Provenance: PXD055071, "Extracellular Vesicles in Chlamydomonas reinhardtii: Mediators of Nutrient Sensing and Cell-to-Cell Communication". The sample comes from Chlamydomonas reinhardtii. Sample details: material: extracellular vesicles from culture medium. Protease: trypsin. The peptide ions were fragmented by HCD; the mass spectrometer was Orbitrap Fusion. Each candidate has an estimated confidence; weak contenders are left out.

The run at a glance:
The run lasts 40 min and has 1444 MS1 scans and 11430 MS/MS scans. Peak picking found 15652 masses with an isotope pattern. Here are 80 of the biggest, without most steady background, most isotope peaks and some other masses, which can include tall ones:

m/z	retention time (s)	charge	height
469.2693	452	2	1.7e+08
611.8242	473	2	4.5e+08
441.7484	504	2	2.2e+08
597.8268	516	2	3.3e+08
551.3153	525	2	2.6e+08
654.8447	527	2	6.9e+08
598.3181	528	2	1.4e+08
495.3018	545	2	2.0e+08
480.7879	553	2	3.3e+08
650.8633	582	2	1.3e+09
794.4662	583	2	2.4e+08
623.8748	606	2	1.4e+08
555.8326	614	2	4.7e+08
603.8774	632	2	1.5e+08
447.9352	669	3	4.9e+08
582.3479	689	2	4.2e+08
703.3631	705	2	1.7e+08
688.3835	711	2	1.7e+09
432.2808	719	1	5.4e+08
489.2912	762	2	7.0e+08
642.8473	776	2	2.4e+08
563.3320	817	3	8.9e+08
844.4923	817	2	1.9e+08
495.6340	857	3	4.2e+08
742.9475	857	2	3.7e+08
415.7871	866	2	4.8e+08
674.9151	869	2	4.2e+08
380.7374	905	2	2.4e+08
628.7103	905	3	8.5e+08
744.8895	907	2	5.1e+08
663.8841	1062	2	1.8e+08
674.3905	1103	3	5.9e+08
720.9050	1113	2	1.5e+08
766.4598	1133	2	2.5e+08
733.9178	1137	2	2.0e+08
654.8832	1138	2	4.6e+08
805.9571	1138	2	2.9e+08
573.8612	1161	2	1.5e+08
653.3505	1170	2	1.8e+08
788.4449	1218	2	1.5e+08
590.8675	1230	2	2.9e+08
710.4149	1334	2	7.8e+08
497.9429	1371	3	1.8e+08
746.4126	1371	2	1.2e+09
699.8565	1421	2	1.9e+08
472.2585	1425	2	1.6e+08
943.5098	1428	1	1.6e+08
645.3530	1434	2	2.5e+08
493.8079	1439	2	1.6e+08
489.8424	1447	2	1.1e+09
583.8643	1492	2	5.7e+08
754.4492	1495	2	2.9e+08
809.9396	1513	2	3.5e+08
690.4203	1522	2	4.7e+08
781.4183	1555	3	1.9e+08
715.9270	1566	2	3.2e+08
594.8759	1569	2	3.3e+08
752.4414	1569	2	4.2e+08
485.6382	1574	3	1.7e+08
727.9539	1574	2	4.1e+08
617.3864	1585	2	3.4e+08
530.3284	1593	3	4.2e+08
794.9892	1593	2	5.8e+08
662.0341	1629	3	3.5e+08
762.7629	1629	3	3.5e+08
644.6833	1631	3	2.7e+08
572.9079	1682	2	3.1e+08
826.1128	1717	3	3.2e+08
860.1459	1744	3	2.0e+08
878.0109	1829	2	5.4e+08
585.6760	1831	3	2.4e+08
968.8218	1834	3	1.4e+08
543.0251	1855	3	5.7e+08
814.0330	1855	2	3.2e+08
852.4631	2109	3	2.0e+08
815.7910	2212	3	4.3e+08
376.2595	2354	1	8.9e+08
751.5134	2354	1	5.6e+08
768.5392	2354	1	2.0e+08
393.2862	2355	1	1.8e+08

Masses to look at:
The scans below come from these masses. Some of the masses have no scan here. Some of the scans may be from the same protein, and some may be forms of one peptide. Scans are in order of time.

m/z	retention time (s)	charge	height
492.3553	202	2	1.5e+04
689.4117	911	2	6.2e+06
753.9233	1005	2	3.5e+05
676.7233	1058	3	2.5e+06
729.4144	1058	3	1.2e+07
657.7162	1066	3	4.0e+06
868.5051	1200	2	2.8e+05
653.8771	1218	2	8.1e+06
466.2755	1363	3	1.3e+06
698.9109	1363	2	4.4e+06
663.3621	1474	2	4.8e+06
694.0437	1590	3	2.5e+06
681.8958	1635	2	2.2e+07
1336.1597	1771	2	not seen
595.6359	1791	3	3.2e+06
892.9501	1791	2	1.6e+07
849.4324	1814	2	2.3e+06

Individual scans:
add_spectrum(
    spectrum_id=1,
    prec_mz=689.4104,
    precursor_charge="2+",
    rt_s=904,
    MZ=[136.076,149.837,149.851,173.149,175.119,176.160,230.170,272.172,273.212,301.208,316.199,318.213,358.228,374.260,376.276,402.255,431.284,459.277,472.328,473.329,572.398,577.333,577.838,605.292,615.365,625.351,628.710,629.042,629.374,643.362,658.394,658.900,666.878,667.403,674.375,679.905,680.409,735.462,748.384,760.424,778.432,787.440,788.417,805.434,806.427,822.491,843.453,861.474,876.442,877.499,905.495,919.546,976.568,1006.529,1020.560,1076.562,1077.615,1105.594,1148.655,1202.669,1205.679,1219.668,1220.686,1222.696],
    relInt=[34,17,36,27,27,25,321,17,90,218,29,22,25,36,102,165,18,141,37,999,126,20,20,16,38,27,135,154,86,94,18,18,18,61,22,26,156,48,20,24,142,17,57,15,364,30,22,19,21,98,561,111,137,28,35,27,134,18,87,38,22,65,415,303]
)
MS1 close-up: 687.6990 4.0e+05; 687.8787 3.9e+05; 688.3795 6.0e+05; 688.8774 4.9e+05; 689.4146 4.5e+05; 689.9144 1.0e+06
Annotation:
y2	473.329
b7	905.495
b6	806.427
whole tag	230.170
b1	301.208
b2	402.255
precursor-H2O++	680.409
a6	778.432
b3	459.277
y7	976.568
y8	1077.615
y3	572.398
y6	919.546
y1	376.276
a7	877.499
b5	643.362
a1	273.212
b6-H2O	788.417
y4	735.462
a5	615.365
a2	374.260
imm(Y)	136.076
y5	822.491
b5-H2O	625.351
a3	431.284
Call: (+229.16)-ATGPSYVPK(+229.16) (almost certain, 99%)

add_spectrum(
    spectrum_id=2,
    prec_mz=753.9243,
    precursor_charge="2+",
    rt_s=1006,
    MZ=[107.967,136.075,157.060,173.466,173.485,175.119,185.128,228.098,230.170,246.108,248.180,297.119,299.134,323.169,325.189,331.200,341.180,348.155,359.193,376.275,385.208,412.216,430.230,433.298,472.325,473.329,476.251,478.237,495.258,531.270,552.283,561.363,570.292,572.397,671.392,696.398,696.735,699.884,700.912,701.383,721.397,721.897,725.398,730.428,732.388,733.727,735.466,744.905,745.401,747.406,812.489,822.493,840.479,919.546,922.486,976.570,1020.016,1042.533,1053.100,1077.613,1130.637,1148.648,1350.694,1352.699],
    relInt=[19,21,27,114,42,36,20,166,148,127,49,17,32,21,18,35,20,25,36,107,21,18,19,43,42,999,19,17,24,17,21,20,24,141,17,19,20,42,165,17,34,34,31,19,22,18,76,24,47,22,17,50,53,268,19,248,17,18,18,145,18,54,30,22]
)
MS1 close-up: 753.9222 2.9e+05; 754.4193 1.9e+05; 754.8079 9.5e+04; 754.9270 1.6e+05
Against scan 1, this peptide measures about 129.03 Da heavier. Shared peaks include that scan's y1, y2, y3, y4, y5, y6, y7 and y8. Moved by the same mass: that scan's b1 to 430.230 (b5 here), b2 to 531.270 (b6 here).
Annotation:
y2	473.329
y6	919.546
y7	976.570
b3-H2O	228.098
whole tag	230.170
y8	1077.613
y3	572.397
b3	246.108
y1	376.275
y4	735.466
y9	1148.648
y5	822.493
precursor-NH3++	745.401
b4	359.193
a4	331.200
b2-H2O	157.060
internal PSY	348.155
b7-H2O	570.292
imm(Y)	136.075
b4-H2O	341.180
internal AL	185.128
b5	430.230
y9-H2O	1130.637
b5-H2O	412.216
b6	531.270
Call: SSALATGPSYVPK(+229.16) (almost certain, 99%)

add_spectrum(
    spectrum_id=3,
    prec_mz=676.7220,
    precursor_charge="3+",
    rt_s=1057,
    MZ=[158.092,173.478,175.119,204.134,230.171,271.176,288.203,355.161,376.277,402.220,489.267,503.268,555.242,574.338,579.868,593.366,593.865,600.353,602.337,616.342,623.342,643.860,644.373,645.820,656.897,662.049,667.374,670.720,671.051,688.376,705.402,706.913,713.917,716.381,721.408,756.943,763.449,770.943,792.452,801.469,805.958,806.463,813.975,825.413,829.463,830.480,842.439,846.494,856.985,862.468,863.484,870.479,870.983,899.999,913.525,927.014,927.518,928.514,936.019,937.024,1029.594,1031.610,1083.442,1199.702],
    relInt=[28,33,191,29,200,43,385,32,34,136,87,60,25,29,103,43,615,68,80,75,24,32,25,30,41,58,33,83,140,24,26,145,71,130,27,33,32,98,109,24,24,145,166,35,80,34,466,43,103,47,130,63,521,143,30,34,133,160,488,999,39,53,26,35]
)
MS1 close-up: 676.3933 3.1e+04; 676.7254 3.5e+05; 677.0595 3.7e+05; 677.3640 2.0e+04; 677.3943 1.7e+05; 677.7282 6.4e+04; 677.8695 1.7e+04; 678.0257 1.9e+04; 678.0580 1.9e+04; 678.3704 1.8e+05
Annotation:
b7++	593.865
b12++	870.983
y7	842.439
y2	288.203
whole tag	230.171
y1	175.119
y12++	813.975
b9++	706.913
b11++	806.463
precursor-NH3+++	671.051
b2	402.220
b13++	927.518
b5	716.381
b10++	770.943
precursor-H2O+++	670.720
b4	602.337
b6	829.463
y5	616.342
y10++	713.917
y8++	600.353
b3	503.268
b12-NH3++	862.468
y2-NH3	271.176
y9++	656.897
y8	1199.702
y7-NH3	825.413
y11++	763.449
internal PEQ	355.161
a4	574.338
y1-NH3	158.092
y10-NH3++	705.402
internal PEQAE	555.242
a6	801.469
Call: (+229.16)-GDTVNIK(+229.16)PEQAELR (almost certain, 99%)

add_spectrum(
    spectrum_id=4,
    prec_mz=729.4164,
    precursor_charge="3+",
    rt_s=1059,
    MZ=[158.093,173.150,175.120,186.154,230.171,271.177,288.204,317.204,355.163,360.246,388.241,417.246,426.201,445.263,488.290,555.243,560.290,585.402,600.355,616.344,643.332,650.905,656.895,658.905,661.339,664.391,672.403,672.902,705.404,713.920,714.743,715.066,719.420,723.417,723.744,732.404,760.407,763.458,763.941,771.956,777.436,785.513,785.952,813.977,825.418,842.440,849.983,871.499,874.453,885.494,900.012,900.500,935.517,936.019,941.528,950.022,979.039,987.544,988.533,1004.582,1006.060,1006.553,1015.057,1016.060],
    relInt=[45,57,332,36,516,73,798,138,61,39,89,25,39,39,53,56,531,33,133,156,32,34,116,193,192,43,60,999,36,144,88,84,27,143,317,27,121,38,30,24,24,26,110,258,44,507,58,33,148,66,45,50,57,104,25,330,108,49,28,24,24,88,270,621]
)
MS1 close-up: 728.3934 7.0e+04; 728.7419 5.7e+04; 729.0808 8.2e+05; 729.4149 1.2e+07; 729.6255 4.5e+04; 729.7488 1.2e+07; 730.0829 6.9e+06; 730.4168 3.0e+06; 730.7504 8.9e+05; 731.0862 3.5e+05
Against scan 3, the neutral mass is about 158.08 Da heavier. The two peak together, so the shorter may have broken off the longer in the ion source. Shared peaks include scan 3's y2, y5, y7, y8++, y9++, y10++, y11++ and y12++. Shifted by that mass: that scan's b2 to 560.290 (b4 here), b3 to 661.339 (b5 here), b4 to 760.407 (b6 here), b5 to 874.453 (b7 here), b6 to 987.544 (b8 here).
Annotation:
b9++	672.902
y2	288.204
b4	560.290
whole tag	230.171
y7	842.440
y1	175.120
b14++	950.022
precursor-NH3+++	723.744
y12++	813.977
b5	661.339
y5	616.344
b7	874.453
y10++	713.920
precursor-H2O+++	723.417
b1	317.204
y8++	600.355
b6	760.407
y9++	656.895
b11++	785.952
y15++ M+1	936.019
b2	388.241
b15++	1006.553
y2-NH3	271.177
b13++	885.494
internal PEQ	355.163
b12++	849.983
y15++	935.517
internal PEQAE	555.243
y4	488.290
b8	987.544
y14++	900.012
y1-NH3	158.093
y7-NH3	825.418
b9-NH3++	664.391
a2	360.246
internal PEQA	426.201
b3	445.263
y11++	763.458
y10-NH3++	705.404
y13++	871.499
b5-H2O	643.332
y3	417.246
b11-NH3++	777.436
Call: (+229.16)-SAGDTVNIK(+229.16)PEQAELR (highly likely, 90%)

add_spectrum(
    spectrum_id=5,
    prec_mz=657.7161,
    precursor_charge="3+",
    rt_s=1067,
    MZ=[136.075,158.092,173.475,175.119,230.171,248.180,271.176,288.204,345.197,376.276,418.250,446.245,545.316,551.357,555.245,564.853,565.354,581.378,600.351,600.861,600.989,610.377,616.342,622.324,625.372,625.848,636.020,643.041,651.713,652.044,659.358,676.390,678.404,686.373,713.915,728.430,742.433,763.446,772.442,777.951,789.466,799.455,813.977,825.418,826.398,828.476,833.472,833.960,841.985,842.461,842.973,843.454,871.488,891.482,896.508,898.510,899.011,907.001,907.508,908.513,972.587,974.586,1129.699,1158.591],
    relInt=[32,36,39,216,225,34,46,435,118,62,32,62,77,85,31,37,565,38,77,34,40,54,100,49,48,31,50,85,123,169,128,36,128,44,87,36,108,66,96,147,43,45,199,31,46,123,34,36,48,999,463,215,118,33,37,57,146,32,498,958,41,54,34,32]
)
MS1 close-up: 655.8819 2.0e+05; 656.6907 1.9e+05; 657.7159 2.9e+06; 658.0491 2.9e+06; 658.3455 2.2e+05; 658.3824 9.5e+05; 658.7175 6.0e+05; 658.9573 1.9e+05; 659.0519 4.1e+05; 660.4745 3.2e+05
Relative to scan 3, this peptide measures about 57.02 Da lighter. Recurring here: scan 3's y1, y2, y5, y8++, y10++, y11++ and y12++. Shifted by that mass: that scan's b2 to 345.197 (b1 here), b3 to 446.245 (b2 here), b4 to 545.316 (b3 here), b5 to 659.358 (b4 here), b6 to 772.442 (b5 here).
Annotation:
b11++	842.461
b6++	565.354
y2	288.204
whole tag	230.171
y1	175.119
y12++	813.977
precursor-NH3+++	652.044
b10++	777.951
b12++	899.011
b4	659.358
b8++	678.404
precursor-H2O+++	651.713
b1	345.197
b9++	742.433
y5	616.342
b5	772.442
y10++	713.915
y8++	600.351
b3	545.316
y11++	763.446
b2	446.245
y2-NH3	271.176
y1-NH3	158.092
b11-NH3++	833.960
b11-H2O++	833.472
b6	1129.699
a2	418.250
y7-NH3	825.418
internal PEQAE	555.245
Call: (+229.16)-DTVNIK(+229.16)PEQAELR (almost certain, 99%)

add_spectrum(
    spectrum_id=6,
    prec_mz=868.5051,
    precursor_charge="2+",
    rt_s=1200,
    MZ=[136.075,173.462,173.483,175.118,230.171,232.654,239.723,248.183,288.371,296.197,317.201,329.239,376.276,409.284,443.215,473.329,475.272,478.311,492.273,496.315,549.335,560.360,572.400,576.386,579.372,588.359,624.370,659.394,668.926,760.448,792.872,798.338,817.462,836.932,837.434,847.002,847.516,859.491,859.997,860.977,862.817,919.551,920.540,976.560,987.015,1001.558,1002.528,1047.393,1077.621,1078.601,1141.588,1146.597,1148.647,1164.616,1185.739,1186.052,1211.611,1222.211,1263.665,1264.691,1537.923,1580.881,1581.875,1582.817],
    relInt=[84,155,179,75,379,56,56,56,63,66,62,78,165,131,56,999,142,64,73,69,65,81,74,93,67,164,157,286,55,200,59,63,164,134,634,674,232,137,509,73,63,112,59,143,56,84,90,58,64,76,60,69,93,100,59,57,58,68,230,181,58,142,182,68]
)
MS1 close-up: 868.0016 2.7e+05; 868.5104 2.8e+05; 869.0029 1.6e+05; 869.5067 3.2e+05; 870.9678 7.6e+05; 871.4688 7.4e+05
Compared with scan 2, the neutral mass is about 229.16 Da heavier. Shared peaks include scan 2's y1, y2, y3, y6, y7, y8 and y9. Moved by the same mass: scan 2's b3 to 475.272, b4 to 588.359, b5 to 659.394, b6 to 760.448.
Annotation:
y2	473.329
precursor-NH3++	859.997
whole tag	230.171
b5	659.394
b11	1263.665
b6	760.448
y1	376.276
b4	588.359
b7	817.462
y7	976.560
b3	475.272
precursor-H2O++	859.491
y6	919.551
b10	1164.616
y9	1148.647
imm(Y)	136.075
b9	1001.558
a4	560.360
y3	572.400
b10-H2O	1146.597
y8	1077.621
b1	317.201
Call: (+229.16)-SSALATGPSYVPK(+229.16) (almost certain, 99%)

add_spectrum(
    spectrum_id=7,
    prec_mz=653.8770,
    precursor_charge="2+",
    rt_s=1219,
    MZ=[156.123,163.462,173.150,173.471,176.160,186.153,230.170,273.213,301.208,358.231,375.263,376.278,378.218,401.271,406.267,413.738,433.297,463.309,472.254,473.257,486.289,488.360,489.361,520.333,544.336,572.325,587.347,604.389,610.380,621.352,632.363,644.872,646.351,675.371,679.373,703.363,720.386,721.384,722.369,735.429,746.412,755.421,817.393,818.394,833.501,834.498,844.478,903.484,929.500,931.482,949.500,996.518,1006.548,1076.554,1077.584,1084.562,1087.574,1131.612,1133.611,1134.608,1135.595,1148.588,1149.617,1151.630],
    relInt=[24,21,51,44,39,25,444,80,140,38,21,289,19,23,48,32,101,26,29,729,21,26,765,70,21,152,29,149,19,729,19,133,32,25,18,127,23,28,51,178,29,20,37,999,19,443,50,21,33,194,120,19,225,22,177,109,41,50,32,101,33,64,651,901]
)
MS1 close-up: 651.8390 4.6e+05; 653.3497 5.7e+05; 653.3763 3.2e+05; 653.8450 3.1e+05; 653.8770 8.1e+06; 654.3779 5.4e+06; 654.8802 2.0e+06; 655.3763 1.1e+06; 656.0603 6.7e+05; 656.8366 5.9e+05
Annotation:
b6	818.394
y2	489.361
b3	473.257
whole tag	230.170
y5	834.498
y1	376.278
y7	1006.548
b7	931.482
y4	735.429
b4	572.325
y3	604.389
b1	301.208
precursor-H2O++	644.872
b5	703.363
a1	273.213
b2	358.231
a5	675.371
a7	903.484
Call: (+229.16)-AGDVMN(+0.98)IK(+229.16) (almost certain, 99%)

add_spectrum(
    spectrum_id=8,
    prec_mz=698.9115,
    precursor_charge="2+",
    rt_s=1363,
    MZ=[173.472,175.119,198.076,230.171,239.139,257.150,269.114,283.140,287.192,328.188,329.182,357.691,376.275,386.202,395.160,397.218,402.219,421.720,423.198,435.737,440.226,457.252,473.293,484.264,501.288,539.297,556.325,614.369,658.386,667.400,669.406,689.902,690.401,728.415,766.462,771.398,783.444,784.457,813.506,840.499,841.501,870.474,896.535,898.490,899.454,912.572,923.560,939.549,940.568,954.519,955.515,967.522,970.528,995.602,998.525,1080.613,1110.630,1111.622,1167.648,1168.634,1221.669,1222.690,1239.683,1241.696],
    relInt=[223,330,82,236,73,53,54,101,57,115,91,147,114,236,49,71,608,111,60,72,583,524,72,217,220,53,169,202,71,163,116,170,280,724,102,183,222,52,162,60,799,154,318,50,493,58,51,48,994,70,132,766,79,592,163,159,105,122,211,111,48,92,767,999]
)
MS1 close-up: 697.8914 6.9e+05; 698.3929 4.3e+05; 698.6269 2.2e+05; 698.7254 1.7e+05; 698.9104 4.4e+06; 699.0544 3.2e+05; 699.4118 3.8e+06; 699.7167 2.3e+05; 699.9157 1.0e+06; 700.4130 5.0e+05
Annotation:
b7	940.568
b6	841.501
b5	728.415
b2	402.219
y9	995.602
y4-NH3	440.226
y4	457.252
y1	175.119
y8	896.535
precursor-NH3++	690.401
whole tag	230.171
y7	783.444
b3	501.288
b4	614.369
precursor-H2O++	689.902
y5	556.325
a6	813.506
y6	669.406
internal DVL	328.188
y10	1110.630
internal PGQ	283.140
b10	1222.690
a3	473.293
a7	912.572
b1	287.192
y5-NH3	539.297
Call: (+229.16)-GDVLNIVPGQR (almost certain, 99%)

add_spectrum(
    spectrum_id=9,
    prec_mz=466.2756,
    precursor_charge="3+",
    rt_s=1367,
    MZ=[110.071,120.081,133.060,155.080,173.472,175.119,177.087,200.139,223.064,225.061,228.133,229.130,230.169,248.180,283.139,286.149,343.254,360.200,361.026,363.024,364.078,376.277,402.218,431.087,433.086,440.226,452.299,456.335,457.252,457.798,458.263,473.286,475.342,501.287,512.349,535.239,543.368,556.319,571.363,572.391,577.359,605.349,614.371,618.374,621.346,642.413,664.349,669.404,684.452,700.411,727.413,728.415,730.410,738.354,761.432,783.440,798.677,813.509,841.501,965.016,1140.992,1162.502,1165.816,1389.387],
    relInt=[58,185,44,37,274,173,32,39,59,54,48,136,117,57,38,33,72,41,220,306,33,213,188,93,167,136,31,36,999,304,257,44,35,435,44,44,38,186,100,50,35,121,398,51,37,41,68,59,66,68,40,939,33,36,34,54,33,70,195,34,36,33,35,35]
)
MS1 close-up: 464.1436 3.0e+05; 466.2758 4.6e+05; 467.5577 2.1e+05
Same neutral mass as scan 8, at another charge and at about the same time. The peaks in common include scan 8's b4, b5, b6, y1, y4, y5, y6 and y7.
Annotation:
y4	457.252
b5	728.415
b3	501.287
b4	614.371
b6	841.501
b2	402.218
y5	556.319
y1	175.119
y4-NH3	440.226
y4++	229.130
whole tag	230.169
y6	669.404
y7	783.440
internal LN	228.133
a3	473.286
y3	360.200
internal LN-CO	200.139
internal PGQ	283.139
internal PG	155.080
y2-NH3	286.149
Call: (+229.16)-GDVLNIVPGQR (almost certain, 99%)

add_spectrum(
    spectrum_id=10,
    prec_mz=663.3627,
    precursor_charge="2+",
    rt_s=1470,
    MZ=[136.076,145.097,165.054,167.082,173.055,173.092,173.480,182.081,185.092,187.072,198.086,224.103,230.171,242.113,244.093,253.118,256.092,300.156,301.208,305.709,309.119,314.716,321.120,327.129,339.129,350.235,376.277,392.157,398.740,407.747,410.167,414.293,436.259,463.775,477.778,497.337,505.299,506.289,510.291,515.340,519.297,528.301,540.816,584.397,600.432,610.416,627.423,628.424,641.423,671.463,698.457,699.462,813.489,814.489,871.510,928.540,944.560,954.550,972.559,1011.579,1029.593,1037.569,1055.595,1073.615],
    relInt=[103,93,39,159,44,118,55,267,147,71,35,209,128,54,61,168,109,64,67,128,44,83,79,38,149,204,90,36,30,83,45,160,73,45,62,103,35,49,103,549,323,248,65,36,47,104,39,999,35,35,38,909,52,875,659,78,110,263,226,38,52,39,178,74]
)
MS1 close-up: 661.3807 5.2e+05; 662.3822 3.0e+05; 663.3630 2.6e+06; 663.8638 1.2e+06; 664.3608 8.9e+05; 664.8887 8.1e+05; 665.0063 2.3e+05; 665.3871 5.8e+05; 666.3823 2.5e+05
Annotation:
b4	628.424
b5	699.462
b6	814.489
b7	871.510
b3	515.340
y1	182.081
b8-H2O	954.550
b8	972.559
b9-H2O	1055.595
y2	253.118
b2	414.293
whole tag	230.171
internal TA	173.092
a8	944.560
b4-H2O	610.416
imm(Y)	136.076
internal TA-CO	145.097
b9	1073.615
internal AD	187.072
b1	301.208
internal LAD	300.156
internal ADG	244.093
a4	600.432
internal DG	173.055
a5	671.463
Call: (+229.16)-ALTLADGTTAY (almost certain, 99%)

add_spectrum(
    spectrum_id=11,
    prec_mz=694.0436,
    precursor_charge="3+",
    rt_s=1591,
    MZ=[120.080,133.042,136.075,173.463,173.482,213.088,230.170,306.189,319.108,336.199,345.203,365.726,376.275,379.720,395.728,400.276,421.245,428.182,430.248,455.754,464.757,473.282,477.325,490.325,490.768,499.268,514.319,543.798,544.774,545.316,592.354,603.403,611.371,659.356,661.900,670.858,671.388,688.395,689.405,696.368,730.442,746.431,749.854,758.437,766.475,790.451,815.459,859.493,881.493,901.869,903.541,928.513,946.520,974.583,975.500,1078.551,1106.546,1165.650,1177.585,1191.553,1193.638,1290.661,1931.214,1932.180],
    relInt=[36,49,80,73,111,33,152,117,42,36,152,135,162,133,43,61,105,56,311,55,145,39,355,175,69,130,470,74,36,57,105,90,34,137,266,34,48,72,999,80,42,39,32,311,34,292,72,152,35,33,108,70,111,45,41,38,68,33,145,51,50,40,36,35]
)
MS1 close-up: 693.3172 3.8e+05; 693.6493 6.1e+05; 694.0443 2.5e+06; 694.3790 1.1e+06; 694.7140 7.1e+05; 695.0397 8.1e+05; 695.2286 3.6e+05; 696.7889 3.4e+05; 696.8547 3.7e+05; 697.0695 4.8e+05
Annotation:
y4	689.405
b3	514.319
y2	477.325
b5	758.437
y5	790.451
y1	376.275
b6	859.493
y4++	345.203
whole tag	230.170
b9	1177.585
b7	946.520
y6	903.541
y3	592.354
b7-H2O	928.513
b8	1106.546
b2	400.276
imm(C(cam))	133.042
y4-H2O	671.388
y7	974.583
y5++	395.728
internal SC(+57.02)A	319.108
a5	730.442
b10	1290.661
a8	1078.551
imm(F)	120.080
y4-H2O++	336.199
b4	611.371
internal PD	213.088
Call: (+229.16)-AVNPFTSC(+57.02)ALTPDTK(+229.16) (almost certain, 99%)

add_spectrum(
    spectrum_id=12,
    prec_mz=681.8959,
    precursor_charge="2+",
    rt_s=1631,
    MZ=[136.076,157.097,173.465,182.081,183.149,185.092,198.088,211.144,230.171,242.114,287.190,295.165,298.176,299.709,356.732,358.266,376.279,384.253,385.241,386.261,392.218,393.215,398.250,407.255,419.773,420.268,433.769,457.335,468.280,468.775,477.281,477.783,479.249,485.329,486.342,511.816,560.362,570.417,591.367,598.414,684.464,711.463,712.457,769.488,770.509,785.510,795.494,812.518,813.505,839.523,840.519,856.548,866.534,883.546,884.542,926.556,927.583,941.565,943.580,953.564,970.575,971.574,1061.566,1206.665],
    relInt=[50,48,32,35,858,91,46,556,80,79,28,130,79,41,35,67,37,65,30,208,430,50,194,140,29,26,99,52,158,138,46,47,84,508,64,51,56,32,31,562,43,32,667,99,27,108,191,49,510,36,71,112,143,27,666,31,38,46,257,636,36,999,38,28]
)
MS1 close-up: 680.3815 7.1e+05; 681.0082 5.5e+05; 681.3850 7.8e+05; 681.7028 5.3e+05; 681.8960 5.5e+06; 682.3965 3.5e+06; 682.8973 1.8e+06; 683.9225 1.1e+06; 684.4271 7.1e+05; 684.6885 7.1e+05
Annotation:
b8	971.574
internal PI-CO	183.149
b5	712.457
b7	884.542
b8-H2O	953.564
b4	598.414
internal PI	211.144
b6	813.505
b3	485.329
y3	392.218
a8	943.580
b2	386.261
b6-H2O	795.494
b7-H2O	866.534
y2	295.165
a7	856.548
a6	785.510
internal SP	185.092
y4	479.249
whole tag	230.171
internal SPI	298.176
a2	358.266
a3	457.335
imm(Y)	136.076
internal SP-CO	157.097
a5	684.464
y1	182.081
a4	570.417
b1	287.190
Call: (+229.16)-GVVLNTASPIY (almost certain, 99%)

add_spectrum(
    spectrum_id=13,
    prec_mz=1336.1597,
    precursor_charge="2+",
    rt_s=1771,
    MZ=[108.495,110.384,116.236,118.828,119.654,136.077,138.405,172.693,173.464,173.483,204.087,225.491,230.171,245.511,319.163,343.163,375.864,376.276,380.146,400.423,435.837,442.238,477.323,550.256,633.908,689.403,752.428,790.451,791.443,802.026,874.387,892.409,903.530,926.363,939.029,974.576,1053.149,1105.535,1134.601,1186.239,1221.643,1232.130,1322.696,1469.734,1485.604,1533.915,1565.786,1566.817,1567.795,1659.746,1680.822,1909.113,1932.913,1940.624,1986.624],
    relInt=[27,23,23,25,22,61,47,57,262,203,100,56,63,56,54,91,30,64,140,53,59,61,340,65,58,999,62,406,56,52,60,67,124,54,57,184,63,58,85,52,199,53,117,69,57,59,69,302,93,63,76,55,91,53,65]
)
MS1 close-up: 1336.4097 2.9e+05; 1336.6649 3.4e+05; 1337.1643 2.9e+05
Against scan 11, this peptide measures about 591.20 Da heavier. Recurring here: scan 11's y1, y2, y4, y5, y6 and y7. Moved by the same mass: scan 11's b3 to 1105.535 (b11 here).
Annotation:
y4	689.403
y5	790.451
y2	477.323
y12	1566.817
y9	1221.643
y7	974.576
b3	380.146
y6	903.530
y10	1322.696
internal DVAG	343.163
y8	1134.601
y13	1680.822
y11	1469.734
b9	892.409
b5	550.256
y1	376.276
whole tag	230.171
imm(Y)	136.077
b9-H2O	874.387
b11	1105.535
Call: YTDVAGVDAVNPFTSC(+57.02)ALTPDTK(+229.16) (almost certain, 99%)

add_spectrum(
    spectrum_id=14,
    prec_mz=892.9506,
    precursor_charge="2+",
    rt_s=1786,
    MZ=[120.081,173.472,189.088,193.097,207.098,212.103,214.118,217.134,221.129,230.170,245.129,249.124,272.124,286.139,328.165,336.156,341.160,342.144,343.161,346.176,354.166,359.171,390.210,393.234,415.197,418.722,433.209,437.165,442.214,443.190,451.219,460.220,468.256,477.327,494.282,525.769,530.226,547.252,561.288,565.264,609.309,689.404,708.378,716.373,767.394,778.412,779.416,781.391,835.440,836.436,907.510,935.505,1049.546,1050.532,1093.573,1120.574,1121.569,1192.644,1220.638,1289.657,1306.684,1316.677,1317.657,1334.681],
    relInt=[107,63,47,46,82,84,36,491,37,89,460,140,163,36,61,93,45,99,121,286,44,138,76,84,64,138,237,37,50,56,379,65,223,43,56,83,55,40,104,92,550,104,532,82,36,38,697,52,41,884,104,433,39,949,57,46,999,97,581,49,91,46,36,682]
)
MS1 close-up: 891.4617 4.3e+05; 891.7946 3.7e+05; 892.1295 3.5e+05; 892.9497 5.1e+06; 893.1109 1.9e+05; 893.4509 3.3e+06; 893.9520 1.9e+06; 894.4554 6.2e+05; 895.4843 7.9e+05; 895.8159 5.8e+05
Annotation:
b9	1121.569
b8	1050.532
b6	836.436
b5	779.416
b11	1334.681
b10	1220.638
b3	609.309
b4	708.378
internal PF-CO	217.134
internal PF	245.129
b7	935.505
y4	451.219
internal PFT	346.176
y4-H2O	433.209
internal GVD	272.124
internal FT	249.124
internal NPF	359.171
internal DVAG	343.161
imm(F)	120.081
a7	907.510
a10	1192.644
y3-H2O	336.156
y5	565.264
a11	1306.684
whole tag	230.170
b1	393.234
internal NP	212.103
y2	207.098
internal NPFT	460.220
internal PFT-H2O	328.165
a9	1093.573
b2	494.282
y2-H2O	189.088
b11-H2O	1316.677
y3	354.166
y5-H2O	547.252
internal FT-CO	221.129
b11-NH3	1317.657
internal DVA	286.139
internal VN	214.118
Call: (+229.16)-YTDVAGVDAVNPFTS (almost certain, 99%)

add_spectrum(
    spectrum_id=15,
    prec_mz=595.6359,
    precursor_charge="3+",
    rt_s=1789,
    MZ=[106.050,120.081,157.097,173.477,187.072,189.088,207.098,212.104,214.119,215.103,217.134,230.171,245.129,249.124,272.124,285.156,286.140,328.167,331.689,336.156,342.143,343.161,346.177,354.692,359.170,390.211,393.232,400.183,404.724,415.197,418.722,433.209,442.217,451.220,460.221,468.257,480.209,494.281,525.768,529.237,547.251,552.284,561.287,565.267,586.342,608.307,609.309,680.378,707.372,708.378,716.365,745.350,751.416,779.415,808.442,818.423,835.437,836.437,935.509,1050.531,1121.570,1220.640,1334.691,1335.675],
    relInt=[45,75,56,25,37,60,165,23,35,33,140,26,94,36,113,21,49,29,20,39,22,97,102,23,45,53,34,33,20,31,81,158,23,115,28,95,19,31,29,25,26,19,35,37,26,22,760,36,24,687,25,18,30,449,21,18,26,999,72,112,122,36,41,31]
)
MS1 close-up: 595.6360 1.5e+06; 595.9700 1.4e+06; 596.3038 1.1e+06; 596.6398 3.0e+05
Same neutral mass as scan 14, in a different charge state and at about the same time. The peaks in common include scan 14's b7, b8, b9, b10, b11, y2, y4 and y5.
Annotation:
b6	836.437
b3	609.309
b4	708.378
b5	779.415
y2	207.098
y4-H2O	433.209
internal PF-CO	217.134
b9	1121.570
y4	451.220
internal GVD	272.124
b8	1050.531
internal PFT	346.177
internal DVAG	343.161
internal PF	245.129
imm(F)	120.081
b7	935.509
y2-H2O	189.088
internal GV	157.097
internal DVA	286.140
y1	106.050
internal NPF	359.170
b11	1334.691
y3-H2O	336.156
y5	565.267
internal DA	187.072
internal FT	249.124
a4	680.378
b10	1220.640
internal VN	214.119
b1	393.232
internal DAVN	400.183
internal DV	215.103
b2	494.281
a5	751.416
internal PFT-H2O	328.167
internal NPFT	460.221
y5-H2O	547.251
whole tag	230.171
internal NP	212.104
a6	808.442
internal AVN	285.156
b6-H2O	818.423
Call: (+229.16)-YTDVAGVDAVNPFTS (almost certain, 99%)

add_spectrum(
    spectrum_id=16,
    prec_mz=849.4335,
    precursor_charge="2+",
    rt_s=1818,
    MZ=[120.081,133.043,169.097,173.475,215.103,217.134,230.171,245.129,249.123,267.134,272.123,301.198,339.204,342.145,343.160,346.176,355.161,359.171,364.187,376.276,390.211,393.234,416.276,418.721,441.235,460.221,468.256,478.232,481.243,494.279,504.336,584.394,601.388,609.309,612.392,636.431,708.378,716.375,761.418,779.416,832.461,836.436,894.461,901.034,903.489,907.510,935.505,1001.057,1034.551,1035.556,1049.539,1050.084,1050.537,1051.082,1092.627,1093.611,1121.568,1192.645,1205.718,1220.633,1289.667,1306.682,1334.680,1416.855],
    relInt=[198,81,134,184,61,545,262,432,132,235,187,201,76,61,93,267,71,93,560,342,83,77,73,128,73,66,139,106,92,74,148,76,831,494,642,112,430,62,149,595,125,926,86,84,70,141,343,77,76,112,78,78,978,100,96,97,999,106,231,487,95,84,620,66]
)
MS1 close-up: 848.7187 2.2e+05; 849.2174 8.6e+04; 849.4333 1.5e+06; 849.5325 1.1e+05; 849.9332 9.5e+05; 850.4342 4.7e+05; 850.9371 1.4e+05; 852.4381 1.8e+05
Relative to scan 15, the neutral mass is about 87.03 Da lighter. Shared peaks include scan 15's b4, b5, b6, b7, b8, b9, b10 and b11. Moved by the same mass: that scan's y4 to 364.187 (y3 here), y5 to 478.232 (y4 here).
Annotation:
b9	1121.568
b8	1050.537
b6	836.436
b11	1334.680
b5	779.416
y3	364.187
internal PF-CO	217.134
b3	609.309
b10	1220.633
internal PF	245.129
b4	708.378
b7	935.505
y3-H2O	346.176
whole tag	230.171
y2	267.134
imm(F)	120.081
internal GVD	272.123
a7	907.510
y2-H2O	249.123
a10	1192.645
y4	478.232
internal NPF	359.171
internal DVAG	343.160
a11	1306.682
b1	393.234
b2	494.279
y4-H2O	460.221
internal DV	215.103
Call: (+229.16)-YTDVAGVDAVNPFT (almost certain, 99%)

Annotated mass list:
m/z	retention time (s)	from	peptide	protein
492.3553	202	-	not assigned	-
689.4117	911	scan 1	(+229.16)-ATGPSYVPK(+229.16)	Uncharacterized protein (A0A2K3DCH9)
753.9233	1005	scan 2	SSALATGPSYVPK(+229.16)	Uncharacterized protein (A0A2K3DCH9)
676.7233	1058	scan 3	(+229.16)-GDTVNIK(+229.16)PEQAELR	Uncharacterized protein (A0A2K3DCH9)
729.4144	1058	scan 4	(+229.16)-SAGDTVNIK(+229.16)PEQAELR	Uncharacterized protein (A0A2K3DCH9)
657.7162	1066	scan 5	(+229.16)-DTVNIK(+229.16)PEQAELR	Uncharacterized protein (A0A2K3DCH9)
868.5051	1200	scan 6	(+229.16)-SSALATGPSYVPK(+229.16)	Uncharacterized protein (A0A2K3DCH9)
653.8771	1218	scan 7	(+229.16)-AGDVMN(+0.98)IK(+229.16)	Uncharacterized protein (A0A2K3DCH9)
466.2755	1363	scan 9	(+229.16)-GDVLNIVPGQR	Uncharacterized protein (A0A2K3DCH9)
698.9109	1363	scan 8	(+229.16)-GDVLNIVPGQR	Uncharacterized protein (A0A2K3DCH9)
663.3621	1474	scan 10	(+229.16)-ALTLADGTTAY	Uncharacterized protein (A0A2K3DCH9)
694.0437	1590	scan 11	(+229.16)-AVNPFTSC(+57.02)ALTPDTK(+229.16)	Uncharacterized protein (A0A2K3DCH9)
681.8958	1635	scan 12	(+229.16)-GVVLNTASPIY	Uncharacterized protein (A0A2K3DCH9)
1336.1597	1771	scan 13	YTDVAGVDAVNPFTSC(+57.02)ALTPDTK(+229.16)	Uncharacterized protein (A0A2K3DCH9)
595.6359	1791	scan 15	(+229.16)-YTDVAGVDAVNPFTS	Uncharacterized protein (A0A2K3DCH9)
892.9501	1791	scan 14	(+229.16)-YTDVAGVDAVNPFTS	Uncharacterized protein (A0A2K3DCH9)
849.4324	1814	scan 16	(+229.16)-YTDVAGVDAVNPFT	Uncharacterized protein (A0A2K3DCH9)

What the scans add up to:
- Scans 1, 2, 3, 4, 5, 6, 7, 8, 9, 10, 11, 12, 13, 14, 15 and 16: 13 peptides of Uncharacterized protein (CHLRE_09g392867v5, A0A2K3DCH9). These scans cover residues 3585-3618, 3620-3627, 3728-3756 and 3834-3855 of its 4389 residues.